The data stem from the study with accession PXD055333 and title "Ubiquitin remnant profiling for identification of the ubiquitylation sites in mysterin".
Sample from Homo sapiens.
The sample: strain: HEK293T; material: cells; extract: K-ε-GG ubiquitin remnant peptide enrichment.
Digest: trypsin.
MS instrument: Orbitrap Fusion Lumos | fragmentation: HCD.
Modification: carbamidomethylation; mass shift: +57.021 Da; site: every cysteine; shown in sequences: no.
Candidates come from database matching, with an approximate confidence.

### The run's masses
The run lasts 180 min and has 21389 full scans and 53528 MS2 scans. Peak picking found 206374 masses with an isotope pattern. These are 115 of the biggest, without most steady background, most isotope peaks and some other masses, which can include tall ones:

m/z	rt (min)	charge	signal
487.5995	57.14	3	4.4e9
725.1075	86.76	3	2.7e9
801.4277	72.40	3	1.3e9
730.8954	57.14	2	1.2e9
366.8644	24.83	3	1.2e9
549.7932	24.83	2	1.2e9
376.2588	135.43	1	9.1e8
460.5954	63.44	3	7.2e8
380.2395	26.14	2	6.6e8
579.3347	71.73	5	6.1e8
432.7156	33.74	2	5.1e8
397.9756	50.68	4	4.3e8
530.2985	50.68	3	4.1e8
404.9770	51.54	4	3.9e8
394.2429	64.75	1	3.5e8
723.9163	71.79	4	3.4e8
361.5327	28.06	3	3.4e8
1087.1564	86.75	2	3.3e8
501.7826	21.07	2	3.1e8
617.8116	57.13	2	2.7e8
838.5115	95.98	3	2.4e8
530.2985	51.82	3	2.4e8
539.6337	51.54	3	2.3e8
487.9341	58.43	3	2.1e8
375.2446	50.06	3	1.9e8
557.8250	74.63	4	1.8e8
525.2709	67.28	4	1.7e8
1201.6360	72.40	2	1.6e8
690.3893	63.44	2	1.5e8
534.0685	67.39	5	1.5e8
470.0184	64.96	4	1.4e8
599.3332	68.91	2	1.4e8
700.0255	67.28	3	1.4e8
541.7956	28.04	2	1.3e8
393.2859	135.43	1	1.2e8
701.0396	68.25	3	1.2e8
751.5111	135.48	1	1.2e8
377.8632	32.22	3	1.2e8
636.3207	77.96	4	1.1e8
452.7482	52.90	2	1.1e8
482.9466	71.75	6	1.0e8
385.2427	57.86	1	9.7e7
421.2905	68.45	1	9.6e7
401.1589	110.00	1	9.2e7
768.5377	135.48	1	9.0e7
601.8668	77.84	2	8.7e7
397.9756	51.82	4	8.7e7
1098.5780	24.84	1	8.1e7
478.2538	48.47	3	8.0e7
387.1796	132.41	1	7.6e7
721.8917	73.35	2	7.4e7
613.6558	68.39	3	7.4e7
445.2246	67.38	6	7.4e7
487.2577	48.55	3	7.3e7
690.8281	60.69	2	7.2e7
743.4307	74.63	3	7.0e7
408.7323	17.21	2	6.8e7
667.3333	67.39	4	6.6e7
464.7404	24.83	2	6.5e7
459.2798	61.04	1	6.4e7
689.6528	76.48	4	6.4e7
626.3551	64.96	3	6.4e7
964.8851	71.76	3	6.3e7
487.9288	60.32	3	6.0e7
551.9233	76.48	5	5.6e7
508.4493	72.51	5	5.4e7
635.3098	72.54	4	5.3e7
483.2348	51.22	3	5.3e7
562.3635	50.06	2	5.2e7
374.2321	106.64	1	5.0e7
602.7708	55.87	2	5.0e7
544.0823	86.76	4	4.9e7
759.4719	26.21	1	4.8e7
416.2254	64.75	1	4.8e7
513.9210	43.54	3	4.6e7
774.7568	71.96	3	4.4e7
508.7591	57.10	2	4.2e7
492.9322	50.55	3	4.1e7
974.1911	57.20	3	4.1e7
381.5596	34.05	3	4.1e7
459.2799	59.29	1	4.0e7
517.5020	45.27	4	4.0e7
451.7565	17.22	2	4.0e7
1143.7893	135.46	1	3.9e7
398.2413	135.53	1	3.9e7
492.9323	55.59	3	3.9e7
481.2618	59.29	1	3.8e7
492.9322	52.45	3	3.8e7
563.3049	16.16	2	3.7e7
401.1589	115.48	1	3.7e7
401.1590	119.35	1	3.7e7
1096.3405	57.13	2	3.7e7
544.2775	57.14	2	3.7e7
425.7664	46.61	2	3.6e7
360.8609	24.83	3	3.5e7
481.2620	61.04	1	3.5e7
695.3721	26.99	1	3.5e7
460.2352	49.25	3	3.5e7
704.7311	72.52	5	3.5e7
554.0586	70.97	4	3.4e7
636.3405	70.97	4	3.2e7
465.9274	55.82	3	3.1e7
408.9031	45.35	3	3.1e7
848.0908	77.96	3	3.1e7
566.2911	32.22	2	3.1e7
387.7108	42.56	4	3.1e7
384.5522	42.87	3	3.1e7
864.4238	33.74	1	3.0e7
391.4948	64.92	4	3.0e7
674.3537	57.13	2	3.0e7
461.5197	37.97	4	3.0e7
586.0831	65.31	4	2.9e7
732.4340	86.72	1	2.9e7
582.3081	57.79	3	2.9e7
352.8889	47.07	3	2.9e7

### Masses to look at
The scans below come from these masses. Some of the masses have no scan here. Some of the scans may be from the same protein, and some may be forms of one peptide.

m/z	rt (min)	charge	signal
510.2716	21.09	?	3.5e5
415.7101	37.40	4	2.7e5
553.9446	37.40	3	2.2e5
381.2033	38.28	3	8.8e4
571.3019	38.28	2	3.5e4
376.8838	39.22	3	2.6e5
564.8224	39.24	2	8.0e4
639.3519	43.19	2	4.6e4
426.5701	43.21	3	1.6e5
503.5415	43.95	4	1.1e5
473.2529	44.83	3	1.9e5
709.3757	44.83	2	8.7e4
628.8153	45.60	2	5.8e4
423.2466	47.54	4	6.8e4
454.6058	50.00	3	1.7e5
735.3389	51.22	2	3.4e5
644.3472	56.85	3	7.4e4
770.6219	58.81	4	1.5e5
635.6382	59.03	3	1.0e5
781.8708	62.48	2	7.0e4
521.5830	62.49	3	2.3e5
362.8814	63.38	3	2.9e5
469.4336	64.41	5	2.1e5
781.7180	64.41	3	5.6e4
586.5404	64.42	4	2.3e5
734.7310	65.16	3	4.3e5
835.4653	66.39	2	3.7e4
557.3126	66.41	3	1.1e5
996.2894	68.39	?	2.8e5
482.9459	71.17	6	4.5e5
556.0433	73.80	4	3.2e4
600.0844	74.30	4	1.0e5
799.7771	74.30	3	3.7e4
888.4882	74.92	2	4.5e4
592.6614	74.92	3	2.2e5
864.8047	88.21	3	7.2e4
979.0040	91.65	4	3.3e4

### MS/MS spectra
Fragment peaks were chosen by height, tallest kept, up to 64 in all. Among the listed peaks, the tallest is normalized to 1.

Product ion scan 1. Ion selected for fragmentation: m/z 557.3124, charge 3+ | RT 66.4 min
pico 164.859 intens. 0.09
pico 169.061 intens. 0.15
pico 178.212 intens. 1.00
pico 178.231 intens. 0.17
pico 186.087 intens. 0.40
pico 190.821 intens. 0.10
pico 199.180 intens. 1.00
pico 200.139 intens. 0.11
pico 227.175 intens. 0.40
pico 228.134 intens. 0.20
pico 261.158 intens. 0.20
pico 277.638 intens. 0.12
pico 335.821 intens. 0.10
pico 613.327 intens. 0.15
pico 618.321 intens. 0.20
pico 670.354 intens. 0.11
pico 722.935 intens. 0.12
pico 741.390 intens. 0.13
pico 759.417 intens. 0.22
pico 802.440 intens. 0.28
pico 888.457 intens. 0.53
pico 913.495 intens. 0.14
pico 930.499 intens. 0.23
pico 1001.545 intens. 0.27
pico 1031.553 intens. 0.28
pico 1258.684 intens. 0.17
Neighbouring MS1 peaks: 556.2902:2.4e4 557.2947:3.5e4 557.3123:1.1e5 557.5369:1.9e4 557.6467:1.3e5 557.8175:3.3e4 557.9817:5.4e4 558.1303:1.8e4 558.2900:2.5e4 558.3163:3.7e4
Identified fragments:
m/z 261.158: y2 +NK
m/z 618.321: y4 +K[+114.0429]D
m/z 802.440: y6 +AL
m/z 930.499: y7 +Q
m/z 1031.553: y8 +T
m/z 1258.684: y10 +NL
m/z 186.087: b2 +GQ
m/z 169.061: b2-NH3
What it could be: {"GQILNLTQALK[+114.0429]DNK": "fairly confident"}

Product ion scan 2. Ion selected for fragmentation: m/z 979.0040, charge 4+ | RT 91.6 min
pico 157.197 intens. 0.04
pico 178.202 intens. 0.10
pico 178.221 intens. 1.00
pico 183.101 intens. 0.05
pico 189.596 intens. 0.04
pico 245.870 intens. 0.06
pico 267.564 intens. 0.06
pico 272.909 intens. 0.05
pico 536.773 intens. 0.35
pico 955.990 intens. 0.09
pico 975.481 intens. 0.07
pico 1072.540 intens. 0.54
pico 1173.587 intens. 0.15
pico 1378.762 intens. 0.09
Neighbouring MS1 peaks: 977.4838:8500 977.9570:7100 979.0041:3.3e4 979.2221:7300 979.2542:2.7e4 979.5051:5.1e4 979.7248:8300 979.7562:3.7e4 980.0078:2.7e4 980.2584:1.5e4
Identified fragments:
m/z 975.481: y9
m/z 1072.540: y10 +P
m/z 536.773: y10(2+)
m/z 1173.587: y11 +T
m/z 1378.762: b13
m/z 955.990: b18(2+)
What it could be: {"ASLGPLQSK[+114.0429]LPTAPFGCAPGTSFLQVTPPTSQNTTAR": "tentative"}

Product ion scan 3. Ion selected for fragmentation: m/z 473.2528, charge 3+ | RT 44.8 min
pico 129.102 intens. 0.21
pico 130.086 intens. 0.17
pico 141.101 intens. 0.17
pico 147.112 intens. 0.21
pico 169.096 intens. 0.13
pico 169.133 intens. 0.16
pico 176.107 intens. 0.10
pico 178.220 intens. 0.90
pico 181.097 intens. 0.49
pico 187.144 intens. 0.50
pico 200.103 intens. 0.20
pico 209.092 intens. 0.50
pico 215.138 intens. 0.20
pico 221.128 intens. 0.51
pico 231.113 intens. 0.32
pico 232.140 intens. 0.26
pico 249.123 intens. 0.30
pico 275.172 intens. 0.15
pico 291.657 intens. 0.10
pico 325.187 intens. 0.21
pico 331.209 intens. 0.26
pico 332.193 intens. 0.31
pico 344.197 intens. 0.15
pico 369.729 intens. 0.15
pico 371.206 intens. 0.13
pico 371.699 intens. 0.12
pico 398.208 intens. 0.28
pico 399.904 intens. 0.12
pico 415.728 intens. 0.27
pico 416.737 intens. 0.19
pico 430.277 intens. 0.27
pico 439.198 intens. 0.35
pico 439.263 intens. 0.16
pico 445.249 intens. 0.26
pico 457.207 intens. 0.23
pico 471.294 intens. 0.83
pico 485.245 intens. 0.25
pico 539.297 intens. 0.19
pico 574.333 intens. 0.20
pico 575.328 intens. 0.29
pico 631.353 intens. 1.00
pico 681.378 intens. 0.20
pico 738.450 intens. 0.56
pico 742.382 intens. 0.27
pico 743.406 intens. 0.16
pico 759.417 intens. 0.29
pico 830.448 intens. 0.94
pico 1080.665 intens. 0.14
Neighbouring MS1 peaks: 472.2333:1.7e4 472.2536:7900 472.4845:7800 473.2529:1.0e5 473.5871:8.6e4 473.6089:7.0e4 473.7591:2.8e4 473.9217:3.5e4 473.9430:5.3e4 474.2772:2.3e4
Identified fragments:
m/z 147.112: y1 +K
m/z 275.172: y2 +Q
m/z 332.193: y3 +G
m/z 574.333: y4 +K[+114.0429]
m/z 631.353: y5 +G
m/z 759.417: y6 +Q
m/z 830.448: y7 +A
m/z 415.728: y7(2+)
m/z 129.102: y1-H2O
m/z 130.086: y1-NH3
m/z 742.382: y6-NH3
m/z 371.699: y6-NH3(2+)
m/z 209.092: b2-H2O
m/z 457.207: b4-H2O
m/z 485.245: internal-QGK[+114.0429]G
What it could be: {"EPFTIAQGK[+114.0429]GQK": "confident"}

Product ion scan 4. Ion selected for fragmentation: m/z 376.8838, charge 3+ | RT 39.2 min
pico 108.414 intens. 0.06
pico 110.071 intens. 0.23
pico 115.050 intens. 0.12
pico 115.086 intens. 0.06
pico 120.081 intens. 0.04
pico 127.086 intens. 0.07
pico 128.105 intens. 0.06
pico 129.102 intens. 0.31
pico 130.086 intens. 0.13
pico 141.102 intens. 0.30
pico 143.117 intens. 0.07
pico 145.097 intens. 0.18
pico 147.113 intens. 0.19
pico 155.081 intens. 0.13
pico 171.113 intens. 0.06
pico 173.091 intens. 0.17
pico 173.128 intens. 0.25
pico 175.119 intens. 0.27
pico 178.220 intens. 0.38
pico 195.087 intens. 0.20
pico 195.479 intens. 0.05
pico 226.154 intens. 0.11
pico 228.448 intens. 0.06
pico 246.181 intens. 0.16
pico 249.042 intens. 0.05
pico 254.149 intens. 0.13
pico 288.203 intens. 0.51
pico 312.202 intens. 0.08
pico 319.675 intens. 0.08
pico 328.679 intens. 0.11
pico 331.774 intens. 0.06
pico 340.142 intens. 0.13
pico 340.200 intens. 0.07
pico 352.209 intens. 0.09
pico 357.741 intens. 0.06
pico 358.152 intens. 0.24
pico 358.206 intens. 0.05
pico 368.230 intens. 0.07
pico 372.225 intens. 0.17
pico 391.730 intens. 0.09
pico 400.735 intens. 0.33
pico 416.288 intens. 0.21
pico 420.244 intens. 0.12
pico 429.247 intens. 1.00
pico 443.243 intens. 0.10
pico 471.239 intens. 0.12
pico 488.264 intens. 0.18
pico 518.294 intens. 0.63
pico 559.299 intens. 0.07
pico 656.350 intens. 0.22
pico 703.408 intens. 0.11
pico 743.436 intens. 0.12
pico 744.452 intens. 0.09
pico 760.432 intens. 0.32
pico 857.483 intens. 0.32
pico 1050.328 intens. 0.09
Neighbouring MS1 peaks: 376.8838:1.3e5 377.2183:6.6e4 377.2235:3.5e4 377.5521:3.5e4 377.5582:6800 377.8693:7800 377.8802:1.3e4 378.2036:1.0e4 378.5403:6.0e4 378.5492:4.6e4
Identified fragments:
m/z 175.119: y1 +R
m/z 288.203: y2 +I
m/z 518.294: y4 +TE
m/z 760.432: y5 +K[+114.0429]
m/z 857.483: y6 +P
m/z 429.247: y6(2+)
m/z 173.091: b2 +AT
m/z 420.244: y6-H2O(2+)
m/z 155.081: b2-H2O
m/z 254.149: b3-H2O
m/z 145.097: a2
What it could be: {"ATVPK[+114.0429]TEIR": "confident"}

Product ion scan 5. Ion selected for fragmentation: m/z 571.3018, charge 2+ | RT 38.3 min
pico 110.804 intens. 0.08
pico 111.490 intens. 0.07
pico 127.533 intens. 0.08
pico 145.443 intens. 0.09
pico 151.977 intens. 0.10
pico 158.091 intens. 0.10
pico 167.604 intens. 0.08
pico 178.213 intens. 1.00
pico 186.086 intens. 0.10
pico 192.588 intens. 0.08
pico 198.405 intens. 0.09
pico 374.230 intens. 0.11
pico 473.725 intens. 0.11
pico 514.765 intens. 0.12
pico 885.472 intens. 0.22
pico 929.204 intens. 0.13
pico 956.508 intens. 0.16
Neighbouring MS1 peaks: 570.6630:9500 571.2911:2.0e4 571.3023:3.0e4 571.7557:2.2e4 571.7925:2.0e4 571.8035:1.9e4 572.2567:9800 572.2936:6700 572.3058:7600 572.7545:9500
Identified fragments:
m/z 885.472: y6
m/z 956.508: y7 +A
m/z 186.086: b2 +NA
m/z 158.091: a2
What it could be: {"NAAEELK[+114.0429]PR": "fairly confident"}

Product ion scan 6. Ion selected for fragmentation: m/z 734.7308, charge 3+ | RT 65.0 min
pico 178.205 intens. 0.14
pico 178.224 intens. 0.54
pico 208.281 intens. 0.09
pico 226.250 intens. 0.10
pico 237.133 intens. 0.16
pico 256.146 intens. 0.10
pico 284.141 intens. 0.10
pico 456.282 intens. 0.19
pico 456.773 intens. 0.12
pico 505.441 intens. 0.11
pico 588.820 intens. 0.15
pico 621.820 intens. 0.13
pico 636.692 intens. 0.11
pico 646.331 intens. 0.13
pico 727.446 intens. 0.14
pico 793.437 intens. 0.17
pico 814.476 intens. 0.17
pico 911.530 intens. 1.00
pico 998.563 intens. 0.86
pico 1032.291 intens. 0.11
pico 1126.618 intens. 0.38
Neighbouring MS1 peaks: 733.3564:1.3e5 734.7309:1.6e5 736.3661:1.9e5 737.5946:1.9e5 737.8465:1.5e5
Identified fragments:
m/z 727.446: y7
m/z 814.476: y8 +S
m/z 911.530: y9 +P
m/z 998.563: y10 +S
m/z 1126.618: y11 +Q
m/z 237.133: b2 +VH
m/z 793.437: b6
m/z 646.331: b10(2+)
m/z 256.146: internal-PW-CO
m/z 284.141: internal-PW
What it could be: {"VHK[+114.0429]ISNPWQSPSGTLPALR": "fairly confident"}

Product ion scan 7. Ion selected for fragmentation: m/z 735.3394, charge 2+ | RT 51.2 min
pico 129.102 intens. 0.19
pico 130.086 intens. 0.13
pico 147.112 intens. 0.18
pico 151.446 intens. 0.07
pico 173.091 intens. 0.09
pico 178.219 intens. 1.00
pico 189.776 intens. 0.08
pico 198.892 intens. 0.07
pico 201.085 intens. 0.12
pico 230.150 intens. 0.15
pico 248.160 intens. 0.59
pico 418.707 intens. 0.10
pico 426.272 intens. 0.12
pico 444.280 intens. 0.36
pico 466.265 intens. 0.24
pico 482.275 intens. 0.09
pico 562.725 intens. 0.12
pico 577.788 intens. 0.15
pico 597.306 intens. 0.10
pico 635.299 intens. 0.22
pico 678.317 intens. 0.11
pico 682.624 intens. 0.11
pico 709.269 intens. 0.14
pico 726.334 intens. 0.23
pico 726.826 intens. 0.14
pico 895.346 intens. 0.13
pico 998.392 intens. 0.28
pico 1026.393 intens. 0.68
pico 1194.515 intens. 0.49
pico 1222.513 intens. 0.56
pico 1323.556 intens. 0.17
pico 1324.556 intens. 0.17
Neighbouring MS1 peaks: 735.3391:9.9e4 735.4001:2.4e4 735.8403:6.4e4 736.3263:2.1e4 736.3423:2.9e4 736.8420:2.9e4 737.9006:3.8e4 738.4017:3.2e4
Identified fragments: no ion series assigned
What it could be: none found

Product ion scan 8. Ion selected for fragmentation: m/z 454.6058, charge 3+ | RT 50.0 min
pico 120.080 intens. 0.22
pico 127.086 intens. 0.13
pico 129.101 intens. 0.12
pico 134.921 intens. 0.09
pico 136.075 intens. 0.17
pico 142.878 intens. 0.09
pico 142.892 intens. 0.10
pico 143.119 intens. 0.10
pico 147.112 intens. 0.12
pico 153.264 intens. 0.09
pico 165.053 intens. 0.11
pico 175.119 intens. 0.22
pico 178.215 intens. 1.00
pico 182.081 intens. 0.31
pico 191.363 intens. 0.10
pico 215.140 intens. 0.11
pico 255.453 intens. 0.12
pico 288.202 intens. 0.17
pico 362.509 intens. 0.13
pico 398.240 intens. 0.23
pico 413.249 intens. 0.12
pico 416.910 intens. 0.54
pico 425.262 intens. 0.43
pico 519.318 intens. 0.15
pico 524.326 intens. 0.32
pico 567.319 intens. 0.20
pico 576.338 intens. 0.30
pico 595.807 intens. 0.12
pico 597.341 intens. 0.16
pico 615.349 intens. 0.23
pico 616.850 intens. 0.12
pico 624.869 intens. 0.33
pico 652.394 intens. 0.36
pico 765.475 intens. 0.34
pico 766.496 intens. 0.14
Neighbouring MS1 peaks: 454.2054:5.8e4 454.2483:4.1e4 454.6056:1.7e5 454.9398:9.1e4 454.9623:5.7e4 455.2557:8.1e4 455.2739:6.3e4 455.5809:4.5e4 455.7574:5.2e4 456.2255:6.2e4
Identified fragments:
m/z 175.119: y1 +R
m/z 288.202: y2 +L
m/z 425.262: y3 +H
m/z 524.326: y4 +V
m/z 652.394: y5 +Q
m/z 765.475: y6 +L
m/z 576.338: y9(2+) +SGK[+114.0429]
m/z 624.869: y10(2+) +P
m/z 416.910: y10(3+)
m/z 597.341: b5
m/z 567.319: y9-H2O(2+)
m/z 413.249: internal-GK[+114.0429]L
What it could be: {"LPSGK[+114.0429]LQVHLR": "confident"}

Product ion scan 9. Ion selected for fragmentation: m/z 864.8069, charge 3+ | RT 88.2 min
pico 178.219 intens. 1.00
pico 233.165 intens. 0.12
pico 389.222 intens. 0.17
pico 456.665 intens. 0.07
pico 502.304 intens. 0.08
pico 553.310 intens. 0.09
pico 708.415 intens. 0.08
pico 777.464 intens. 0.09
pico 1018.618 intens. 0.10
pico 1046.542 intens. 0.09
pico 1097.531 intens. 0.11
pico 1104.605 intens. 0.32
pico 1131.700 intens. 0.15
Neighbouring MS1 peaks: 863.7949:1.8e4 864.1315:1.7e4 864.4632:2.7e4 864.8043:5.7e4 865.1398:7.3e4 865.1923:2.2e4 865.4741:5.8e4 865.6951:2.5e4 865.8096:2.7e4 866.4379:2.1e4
Identified fragments:
m/z 777.464: y5
m/z 1018.618: y7 +IQ
m/z 1131.700: y8 +L
m/z 389.222: b3 +FIQ
m/z 502.304: b4 +L
m/z 233.165: a2
What it could be: {"FIQLLSDQSDQSVLIQK[+114.0429]QIFK": "fairly confident"}

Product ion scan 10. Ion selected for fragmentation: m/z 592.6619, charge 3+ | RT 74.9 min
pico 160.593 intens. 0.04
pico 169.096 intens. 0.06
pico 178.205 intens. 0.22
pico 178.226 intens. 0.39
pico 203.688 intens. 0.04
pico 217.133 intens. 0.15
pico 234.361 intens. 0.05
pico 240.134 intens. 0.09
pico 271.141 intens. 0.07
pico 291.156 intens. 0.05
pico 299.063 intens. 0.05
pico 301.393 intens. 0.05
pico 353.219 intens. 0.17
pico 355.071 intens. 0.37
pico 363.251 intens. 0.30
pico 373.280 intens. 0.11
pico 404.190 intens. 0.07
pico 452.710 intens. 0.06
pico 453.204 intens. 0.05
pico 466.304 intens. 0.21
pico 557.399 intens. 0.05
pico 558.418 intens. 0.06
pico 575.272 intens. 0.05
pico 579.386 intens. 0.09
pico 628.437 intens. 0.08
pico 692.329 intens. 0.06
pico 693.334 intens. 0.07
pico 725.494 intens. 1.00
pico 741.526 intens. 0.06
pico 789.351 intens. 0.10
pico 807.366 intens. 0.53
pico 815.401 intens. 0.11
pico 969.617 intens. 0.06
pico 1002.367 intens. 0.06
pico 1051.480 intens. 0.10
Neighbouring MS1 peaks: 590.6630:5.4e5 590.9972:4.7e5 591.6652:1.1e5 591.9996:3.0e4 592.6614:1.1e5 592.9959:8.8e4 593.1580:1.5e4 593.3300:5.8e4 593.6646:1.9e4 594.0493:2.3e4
Identified fragments:
m/z 373.280: y3 +ILK
m/z 557.399: y5 +AI
m/z 628.437: y6 +A
m/z 725.494: y7 +P
m/z 363.251: y7(2+)
m/z 969.617: y9 +PF
m/z 692.329: b5
m/z 807.366: b6 +D
m/z 404.190: b6(2+)
m/z 452.710: b7(2+) +P
m/z 1051.480: b8 +F
m/z 789.351: b6-H2O
m/z 693.334: b12-H2O(2+)
m/z 169.096: internal-PA
m/z 240.134: internal-PAA
m/z 353.219: internal-PAAI
m/z 466.304: internal-PAAII
m/z 579.386: internal-PAAIIL
What it could be: {"YK[+114.0429]ASQDPFPAAIILK": "confident"}

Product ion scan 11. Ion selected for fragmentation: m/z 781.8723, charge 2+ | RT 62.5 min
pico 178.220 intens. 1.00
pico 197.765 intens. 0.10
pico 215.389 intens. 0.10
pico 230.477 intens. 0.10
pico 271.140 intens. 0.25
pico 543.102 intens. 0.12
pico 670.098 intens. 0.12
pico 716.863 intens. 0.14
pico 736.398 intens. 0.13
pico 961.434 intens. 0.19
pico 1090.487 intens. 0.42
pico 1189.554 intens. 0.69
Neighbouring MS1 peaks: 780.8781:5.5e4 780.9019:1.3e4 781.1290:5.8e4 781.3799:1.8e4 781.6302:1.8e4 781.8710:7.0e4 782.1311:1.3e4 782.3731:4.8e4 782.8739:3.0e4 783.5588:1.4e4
Identified fragments:
m/z 961.434: y8
m/z 1090.487: y9 +E
m/z 1189.554: y10 +V
What it could be: {"MK[+114.0429]VELCSFSGYK": "fairly confident"}

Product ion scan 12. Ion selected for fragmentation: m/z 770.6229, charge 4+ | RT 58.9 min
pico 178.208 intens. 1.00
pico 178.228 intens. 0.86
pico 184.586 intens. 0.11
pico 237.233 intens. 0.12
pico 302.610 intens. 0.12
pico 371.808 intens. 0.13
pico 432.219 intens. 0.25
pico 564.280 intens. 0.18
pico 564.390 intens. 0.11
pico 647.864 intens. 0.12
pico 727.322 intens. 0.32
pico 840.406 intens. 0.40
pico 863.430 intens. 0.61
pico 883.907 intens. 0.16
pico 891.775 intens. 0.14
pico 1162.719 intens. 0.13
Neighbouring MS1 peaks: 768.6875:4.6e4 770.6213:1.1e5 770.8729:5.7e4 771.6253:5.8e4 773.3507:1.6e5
Identified fragments:
m/z 564.280: y5
m/z 863.430: y8 +PTT
m/z 432.219: y8(2+)
m/z 727.322: b6
m/z 840.406: b7 +I
m/z 883.907: y16-H2O(2+)
What it could be: {"THTCQVIIENVSK[+114.0429]STSTSEPTTGCSLK": "tentative"}

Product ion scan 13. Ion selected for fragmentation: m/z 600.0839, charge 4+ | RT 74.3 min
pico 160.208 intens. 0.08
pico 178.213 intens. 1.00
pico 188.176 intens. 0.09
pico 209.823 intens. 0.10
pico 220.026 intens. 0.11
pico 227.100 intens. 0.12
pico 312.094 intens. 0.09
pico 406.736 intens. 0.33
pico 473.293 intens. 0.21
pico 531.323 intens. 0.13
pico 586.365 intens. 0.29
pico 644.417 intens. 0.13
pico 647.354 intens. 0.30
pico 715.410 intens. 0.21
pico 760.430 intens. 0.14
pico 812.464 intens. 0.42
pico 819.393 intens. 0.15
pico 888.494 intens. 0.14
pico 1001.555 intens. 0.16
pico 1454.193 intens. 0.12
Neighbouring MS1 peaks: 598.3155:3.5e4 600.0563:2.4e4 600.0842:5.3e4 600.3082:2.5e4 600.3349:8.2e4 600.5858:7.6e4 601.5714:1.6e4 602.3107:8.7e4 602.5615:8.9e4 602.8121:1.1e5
Identified fragments:
m/z 586.365: y5
m/z 715.410: y6 +E
m/z 812.464: y7 +P
m/z 406.736: y7(2+)
m/z 531.323: b5
m/z 644.417: b6 +L
m/z 888.494: b8 +DE
m/z 1001.555: b9 +I
What it could be: {"KFGVVLDEIK[+114.0429]PSSAPELQAVR": "fairly confident"}

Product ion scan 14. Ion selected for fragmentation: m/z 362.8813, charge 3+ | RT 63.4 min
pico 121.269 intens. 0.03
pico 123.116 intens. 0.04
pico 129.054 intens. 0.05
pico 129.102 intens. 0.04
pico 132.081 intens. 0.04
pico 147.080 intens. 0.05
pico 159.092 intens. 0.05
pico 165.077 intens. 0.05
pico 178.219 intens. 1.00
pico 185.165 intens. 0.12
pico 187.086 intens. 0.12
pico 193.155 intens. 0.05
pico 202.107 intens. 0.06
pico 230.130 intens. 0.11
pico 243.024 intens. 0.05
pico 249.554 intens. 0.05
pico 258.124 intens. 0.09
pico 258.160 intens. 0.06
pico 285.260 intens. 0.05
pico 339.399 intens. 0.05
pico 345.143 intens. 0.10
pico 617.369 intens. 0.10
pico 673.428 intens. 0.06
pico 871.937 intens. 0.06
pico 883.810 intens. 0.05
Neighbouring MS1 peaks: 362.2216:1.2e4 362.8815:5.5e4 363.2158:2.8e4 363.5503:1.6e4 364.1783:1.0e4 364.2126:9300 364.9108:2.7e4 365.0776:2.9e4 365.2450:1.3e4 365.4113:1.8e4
Identified fragments: no ion series assigned
What it could be: no confident match

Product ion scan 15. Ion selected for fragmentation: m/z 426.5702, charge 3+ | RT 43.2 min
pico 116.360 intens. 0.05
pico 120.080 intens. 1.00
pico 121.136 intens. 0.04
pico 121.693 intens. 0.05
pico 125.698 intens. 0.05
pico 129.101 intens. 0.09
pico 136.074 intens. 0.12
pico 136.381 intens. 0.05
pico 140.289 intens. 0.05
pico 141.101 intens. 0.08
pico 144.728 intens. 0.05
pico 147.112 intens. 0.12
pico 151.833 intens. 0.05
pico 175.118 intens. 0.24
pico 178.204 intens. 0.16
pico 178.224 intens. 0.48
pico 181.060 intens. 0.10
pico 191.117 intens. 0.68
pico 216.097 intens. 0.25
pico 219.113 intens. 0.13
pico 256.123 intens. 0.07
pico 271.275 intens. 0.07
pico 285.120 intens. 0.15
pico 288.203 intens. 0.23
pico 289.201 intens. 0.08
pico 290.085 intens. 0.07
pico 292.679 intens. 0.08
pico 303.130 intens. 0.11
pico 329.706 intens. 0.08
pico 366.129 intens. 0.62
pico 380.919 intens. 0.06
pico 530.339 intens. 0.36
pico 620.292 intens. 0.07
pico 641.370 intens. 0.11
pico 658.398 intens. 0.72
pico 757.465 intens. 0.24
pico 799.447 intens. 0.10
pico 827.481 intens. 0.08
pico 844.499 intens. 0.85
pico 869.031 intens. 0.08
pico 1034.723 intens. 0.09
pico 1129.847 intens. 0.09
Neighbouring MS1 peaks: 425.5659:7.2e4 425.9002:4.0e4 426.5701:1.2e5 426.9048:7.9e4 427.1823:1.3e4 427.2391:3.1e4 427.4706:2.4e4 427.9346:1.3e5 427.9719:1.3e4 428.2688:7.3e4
Identified fragments:
m/z 175.118: y1 +R
m/z 288.203: y2 +I
m/z 530.339: y3 +K[+114.0429]
m/z 658.398: y4 +Q
m/z 329.706: y4(2+)
m/z 757.465: y5 +V
m/z 844.499: y6 +S
m/z 219.113: b2 +AF
m/z 641.370: y4-NH3
m/z 827.481: y6-NH3
m/z 191.117: a2
m/z 216.097: internal-SQ
m/z 285.120: internal-SQS-H2O
m/z 303.130: internal-SQS
m/z 120.080: imm(F)
What it could be: {"AFSQSVQK[+114.0429]IR": "confident"}

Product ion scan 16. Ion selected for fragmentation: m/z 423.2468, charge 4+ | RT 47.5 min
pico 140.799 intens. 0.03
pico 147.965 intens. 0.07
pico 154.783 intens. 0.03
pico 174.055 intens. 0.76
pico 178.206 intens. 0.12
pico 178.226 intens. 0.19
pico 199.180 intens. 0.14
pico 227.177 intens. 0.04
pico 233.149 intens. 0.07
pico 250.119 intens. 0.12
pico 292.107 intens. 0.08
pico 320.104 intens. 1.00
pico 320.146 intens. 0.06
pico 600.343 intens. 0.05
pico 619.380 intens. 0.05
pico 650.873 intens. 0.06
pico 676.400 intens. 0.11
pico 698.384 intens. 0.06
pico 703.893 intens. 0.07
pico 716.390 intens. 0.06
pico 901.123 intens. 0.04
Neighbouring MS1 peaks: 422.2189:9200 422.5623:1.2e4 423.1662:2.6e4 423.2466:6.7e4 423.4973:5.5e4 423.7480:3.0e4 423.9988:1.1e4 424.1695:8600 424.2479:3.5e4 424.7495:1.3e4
Identified fragments:
m/z 676.400: y5
m/z 650.873: y11(2+)
m/z 227.177: b2 +LL
m/z 199.180: a2
What it could be: {"LLYNRPGTVSSLK[+114.0429]K": "tentative"}

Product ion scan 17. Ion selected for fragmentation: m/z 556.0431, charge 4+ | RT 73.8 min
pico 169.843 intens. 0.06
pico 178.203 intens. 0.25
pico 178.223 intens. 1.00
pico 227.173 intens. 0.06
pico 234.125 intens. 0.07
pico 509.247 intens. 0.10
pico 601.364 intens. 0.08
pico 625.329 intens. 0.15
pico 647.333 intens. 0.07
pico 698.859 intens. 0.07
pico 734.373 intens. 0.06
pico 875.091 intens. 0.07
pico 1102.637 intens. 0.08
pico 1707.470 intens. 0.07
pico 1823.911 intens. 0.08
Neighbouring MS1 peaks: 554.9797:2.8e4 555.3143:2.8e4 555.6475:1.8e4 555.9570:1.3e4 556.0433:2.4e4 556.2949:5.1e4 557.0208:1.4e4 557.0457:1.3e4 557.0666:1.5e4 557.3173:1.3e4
Identified fragments:
m/z 625.329: y9(2+)
m/z 698.859: y10(2+) +F
m/z 734.373: y11(2+) +A
What it could be: {"VAAIDNGLAFPLK[+114.0429]HPDSWR": "tentative"}

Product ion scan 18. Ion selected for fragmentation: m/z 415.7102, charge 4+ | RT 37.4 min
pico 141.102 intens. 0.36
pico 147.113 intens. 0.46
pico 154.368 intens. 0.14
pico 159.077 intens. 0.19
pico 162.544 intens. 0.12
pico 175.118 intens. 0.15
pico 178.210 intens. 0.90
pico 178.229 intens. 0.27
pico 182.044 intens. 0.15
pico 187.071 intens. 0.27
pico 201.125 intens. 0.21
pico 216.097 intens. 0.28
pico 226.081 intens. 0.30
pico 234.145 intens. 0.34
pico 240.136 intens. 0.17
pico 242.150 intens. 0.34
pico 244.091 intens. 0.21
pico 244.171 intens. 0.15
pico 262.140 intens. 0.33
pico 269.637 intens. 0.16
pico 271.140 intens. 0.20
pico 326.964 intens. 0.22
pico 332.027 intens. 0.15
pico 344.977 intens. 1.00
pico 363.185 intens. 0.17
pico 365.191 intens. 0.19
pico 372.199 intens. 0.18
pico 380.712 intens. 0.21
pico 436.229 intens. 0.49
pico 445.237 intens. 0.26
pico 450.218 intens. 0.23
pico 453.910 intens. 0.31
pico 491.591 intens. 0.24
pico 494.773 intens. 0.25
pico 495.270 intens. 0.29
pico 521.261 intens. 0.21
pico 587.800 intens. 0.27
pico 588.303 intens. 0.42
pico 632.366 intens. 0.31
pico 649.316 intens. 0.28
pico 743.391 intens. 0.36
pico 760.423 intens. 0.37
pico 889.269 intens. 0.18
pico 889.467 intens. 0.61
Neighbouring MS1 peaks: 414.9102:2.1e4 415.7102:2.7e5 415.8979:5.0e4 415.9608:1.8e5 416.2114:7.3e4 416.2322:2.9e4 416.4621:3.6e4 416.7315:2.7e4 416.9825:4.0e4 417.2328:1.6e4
Identified fragments:
m/z 147.113: y1 +K
m/z 262.140: y2 +D
m/z 632.366: y5 +EKL
m/z 760.423: y6 +Q
m/z 380.712: y6(2+)
m/z 889.467: y7 +E
m/z 445.237: y7(2+)
m/z 494.773: y8(2+) +V
m/z 587.800: y10(2+) +GE
m/z 244.091: b2 +NE
m/z 743.391: y6-NH3
m/z 372.199: y6-NH3(2+)
m/z 436.229: y7-H2O(2+)
m/z 226.081: b2-H2O
m/z 216.097: a2
m/z 495.270: y8(2+) isotope
What it could be: {"NEK[+114.0429]GEVEQEKLDK": "confident"}

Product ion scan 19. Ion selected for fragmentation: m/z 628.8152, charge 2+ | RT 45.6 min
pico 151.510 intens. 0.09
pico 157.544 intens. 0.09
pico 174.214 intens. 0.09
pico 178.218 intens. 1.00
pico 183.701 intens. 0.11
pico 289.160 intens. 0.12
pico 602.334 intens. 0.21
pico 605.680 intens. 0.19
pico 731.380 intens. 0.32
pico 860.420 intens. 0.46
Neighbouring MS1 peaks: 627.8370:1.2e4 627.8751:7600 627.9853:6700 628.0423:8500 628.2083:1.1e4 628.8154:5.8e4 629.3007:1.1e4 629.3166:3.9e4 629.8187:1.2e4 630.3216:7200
Identified fragments:
m/z 289.160: y2 +NR
m/z 602.334: y4 +AK[+114.0429]
m/z 731.380: y5 +E
m/z 860.420: y6 +E
What it could be: {"[-17.0265]-QVSVEEAK[+114.0429]NR": "fairly confident"}

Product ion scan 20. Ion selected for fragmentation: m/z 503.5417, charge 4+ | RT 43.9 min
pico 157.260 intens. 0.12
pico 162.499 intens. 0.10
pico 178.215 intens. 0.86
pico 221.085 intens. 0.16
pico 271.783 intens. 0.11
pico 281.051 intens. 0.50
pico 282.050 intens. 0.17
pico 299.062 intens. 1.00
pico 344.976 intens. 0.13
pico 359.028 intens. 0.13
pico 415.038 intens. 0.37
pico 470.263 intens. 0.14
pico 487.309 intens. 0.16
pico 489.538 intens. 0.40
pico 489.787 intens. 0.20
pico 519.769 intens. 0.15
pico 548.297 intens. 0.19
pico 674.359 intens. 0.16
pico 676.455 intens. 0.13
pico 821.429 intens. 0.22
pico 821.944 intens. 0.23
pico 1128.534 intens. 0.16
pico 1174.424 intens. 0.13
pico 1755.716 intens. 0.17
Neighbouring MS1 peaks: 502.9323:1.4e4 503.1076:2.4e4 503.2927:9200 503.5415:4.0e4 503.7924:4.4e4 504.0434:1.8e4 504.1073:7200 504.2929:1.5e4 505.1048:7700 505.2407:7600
Identified fragments:
m/z 487.309: y7(2+)
m/z 821.429: y13(2+)
m/z 519.769: b9(2+)
What it could be: {"LKKPPTDEELK[+114.0429]ETIKK": "doubtful", "LKKPPTDEELKETIK[+114.0429]K": "doubtful", "LKKPPTDEELKETIKK[+114.0429]": "doubtful"}
Same sequence; the site is what is uncertain.

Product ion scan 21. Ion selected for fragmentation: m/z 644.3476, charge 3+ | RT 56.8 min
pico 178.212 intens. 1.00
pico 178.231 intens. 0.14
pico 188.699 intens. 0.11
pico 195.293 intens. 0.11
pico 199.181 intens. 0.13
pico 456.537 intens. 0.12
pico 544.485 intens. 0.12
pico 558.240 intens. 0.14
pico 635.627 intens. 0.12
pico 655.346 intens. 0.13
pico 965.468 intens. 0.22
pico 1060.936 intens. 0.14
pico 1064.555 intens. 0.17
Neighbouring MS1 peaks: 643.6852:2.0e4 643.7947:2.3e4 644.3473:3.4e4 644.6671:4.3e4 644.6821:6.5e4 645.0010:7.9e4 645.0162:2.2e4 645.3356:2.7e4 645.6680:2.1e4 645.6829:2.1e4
Identified fragments:
m/z 965.468: y7
m/z 1064.555: y8 +V
m/z 655.346: b6
What it could be: {"DLKPSNIVVK[+114.0429]SDCTLK": "tentative"}

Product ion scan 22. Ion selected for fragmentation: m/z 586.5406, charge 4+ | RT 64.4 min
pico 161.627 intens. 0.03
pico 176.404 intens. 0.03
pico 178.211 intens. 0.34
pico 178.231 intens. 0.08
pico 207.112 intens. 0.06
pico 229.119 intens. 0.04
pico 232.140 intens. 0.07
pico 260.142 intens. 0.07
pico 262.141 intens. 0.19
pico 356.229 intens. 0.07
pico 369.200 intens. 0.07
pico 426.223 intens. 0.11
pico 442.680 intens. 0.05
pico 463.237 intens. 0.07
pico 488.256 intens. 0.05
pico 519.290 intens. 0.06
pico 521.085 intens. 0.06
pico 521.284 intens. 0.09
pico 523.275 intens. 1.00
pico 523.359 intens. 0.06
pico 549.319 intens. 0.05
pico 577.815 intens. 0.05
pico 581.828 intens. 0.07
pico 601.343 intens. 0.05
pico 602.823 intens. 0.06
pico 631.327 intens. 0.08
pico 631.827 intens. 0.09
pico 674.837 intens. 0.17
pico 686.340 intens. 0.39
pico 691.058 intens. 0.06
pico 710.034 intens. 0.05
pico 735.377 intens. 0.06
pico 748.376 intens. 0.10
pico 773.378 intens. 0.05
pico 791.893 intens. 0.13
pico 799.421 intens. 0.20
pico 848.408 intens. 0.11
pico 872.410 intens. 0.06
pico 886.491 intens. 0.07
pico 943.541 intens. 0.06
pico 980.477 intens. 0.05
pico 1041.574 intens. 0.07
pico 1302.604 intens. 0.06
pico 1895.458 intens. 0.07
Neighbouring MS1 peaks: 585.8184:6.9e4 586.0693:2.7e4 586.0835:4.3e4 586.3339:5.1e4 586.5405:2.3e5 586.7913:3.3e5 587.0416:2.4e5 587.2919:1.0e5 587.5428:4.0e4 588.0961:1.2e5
Identified fragments:
m/z 232.140: y2 +GR
m/z 369.200: y3 +H
m/z 426.223: y4 +G
m/z 523.275: y5 +P
m/z 262.141: y5(2+)
m/z 686.340: y6 +Y
m/z 799.421: y7 +I
m/z 1041.574: y8 +K[+114.0429]
m/z 521.284: y8(2+)
m/z 602.823: y9(2+) +Y
m/z 631.327: y10(2+) +G
m/z 674.837: y11(2+) +S
m/z 748.376: y12(2+) +F
m/z 791.893: y13(2+) +S
m/z 260.142: b2 +MK
m/z 488.256: b4 +VE
m/z 601.343: b5 +L
m/z 848.408: b7 +CS
m/z 1302.604: b11
m/z 229.119: internal-VE
m/z 356.229: internal-K[+114.0429]I
m/z 519.290: internal-YK[+114.0429]I
m/z 631.827: y10(2+) isotope
What it could be: {"MKVELCSFSGYK[+114.0429]IYPGHGR": "confident"}

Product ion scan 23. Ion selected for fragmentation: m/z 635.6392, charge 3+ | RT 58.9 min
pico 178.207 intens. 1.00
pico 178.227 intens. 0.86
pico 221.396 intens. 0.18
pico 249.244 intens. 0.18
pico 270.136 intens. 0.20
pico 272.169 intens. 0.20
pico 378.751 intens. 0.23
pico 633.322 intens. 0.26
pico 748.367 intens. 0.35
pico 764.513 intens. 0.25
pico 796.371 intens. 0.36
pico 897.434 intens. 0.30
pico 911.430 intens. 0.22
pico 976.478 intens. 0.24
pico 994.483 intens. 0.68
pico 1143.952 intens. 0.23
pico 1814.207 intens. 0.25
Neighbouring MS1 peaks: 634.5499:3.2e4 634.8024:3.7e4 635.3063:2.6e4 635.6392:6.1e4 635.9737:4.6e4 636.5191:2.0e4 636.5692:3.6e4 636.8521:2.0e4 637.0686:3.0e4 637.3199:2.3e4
Identified fragments:
m/z 633.322: y5
m/z 897.434: y7 +TY
m/z 994.483: y8 +P
m/z 748.367: b5
m/z 911.430: b6 +Y
m/z 976.478: y8-H2O
What it could be: {"K[+114.0429]VYENYPTYDLTER": "fairly confident"}

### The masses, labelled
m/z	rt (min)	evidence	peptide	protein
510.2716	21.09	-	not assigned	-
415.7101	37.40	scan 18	NEK[+114.0429]GEVEQEKLDK	ATP2B4
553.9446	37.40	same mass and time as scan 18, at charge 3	NEK[+114.0429]GEVEQEKLDK	ATP2B4
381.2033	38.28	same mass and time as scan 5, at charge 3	NAAEELK[+114.0429]PR	RAE1
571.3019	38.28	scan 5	NAAEELK[+114.0429]PR	RAE1
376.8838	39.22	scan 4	ATVPK[+114.0429]TEIR	RPS24
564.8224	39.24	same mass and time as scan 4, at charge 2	ATVPK[+114.0429]TEIR	RPS24
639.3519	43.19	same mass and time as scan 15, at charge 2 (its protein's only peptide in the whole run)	AFSQSVQK[+114.0429]IR	ABCC5 (rests on one peptide)
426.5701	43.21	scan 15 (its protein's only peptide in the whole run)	AFSQSVQK[+114.0429]IR	ABCC5 (rests on one peptide)
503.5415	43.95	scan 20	LKKPPTDEELK[+114.0429]ETIKK (only a guess)	DEK, if the peptide is right
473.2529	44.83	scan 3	EPFTIAQGK[+114.0429]GQK	DEK
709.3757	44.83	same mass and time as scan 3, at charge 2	EPFTIAQGK[+114.0429]GQK	DEK
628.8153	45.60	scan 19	[-17.0265]-QVSVEEAK[+114.0429]NR	RALA
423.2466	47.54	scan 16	LLYNRPGTVSSLK[+114.0429]K (uncertain)	DEK, if the peptide is right
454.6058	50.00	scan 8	LPSGK[+114.0429]LQVHLR	MTX1
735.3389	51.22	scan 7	not assigned	-
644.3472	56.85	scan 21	DLKPSNIVVK[+114.0429]SDCTLK (uncertain)	MAPK9 (or a close relative), if the peptide is right
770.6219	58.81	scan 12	THTCQVIIENVSK[+114.0429]STSTSEPTTGCSLK (uncertain)	ZNF280C, if the peptide is right
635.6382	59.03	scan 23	K[+114.0429]VYENYPTYDLTER	DEK
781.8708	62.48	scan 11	MK[+114.0429]VELCSFSGYK	RPL24
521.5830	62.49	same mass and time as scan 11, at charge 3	MK[+114.0429]VELCSFSGYK	RPL24
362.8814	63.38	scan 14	not assigned	-
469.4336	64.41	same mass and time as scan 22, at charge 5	MKVELCSFSGYK[+114.0429]IYPGHGR	RPL24
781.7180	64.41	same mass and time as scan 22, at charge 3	MKVELCSFSGYK[+114.0429]IYPGHGR	RPL24
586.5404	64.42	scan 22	MKVELCSFSGYK[+114.0429]IYPGHGR	RPL24
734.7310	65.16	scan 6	VHK[+114.0429]ISNPWQSPSGTLPALR	MTX1
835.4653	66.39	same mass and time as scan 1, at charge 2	GQILNLTQALK[+114.0429]DNK	PI4K2A
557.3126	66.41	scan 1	GQILNLTQALK[+114.0429]DNK	PI4K2A
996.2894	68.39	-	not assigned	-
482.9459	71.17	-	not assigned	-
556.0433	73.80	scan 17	VAAIDNGLAFPLK[+114.0429]HPDSWR (uncertain)	PI4K2A, if the peptide is right
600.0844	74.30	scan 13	KFGVVLDEIK[+114.0429]PSSAPELQAVR	COPE
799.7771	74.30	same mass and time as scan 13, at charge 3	KFGVVLDEIK[+114.0429]PSSAPELQAVR	COPE
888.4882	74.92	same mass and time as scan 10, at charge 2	YK[+114.0429]ASQDPFPAAIILK	PBK
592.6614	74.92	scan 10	YK[+114.0429]ASQDPFPAAIILK	PBK
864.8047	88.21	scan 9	FIQLLSDQSDQSVLIQK[+114.0429]QIFK	IPO7
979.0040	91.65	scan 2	ASLGPLQSK[+114.0429]LPTAPFGCAPGTSFLQVTPPTSQNTTAR (uncertain)	ZNF280C, if the peptide is right

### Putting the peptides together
- Scans 3 and 23: 2 peptides of Protein DEK (DEK, P35659). These scans cover residues 76-87 and 349-362 of its 375 residues. Scans 16 and 20 may belong here too.
- Scans 6 and 8: 2 peptides of Metaxin-1 (MTX1, Q13505). These scans cover residues 188-206 and 364-374 of its 466 residues.
- Scans 11 and 22: 2 peptides of Large ribosomal subunit protein eL24 (RPL24, P83731). These scans cover residues 1-19 of its 157 residues.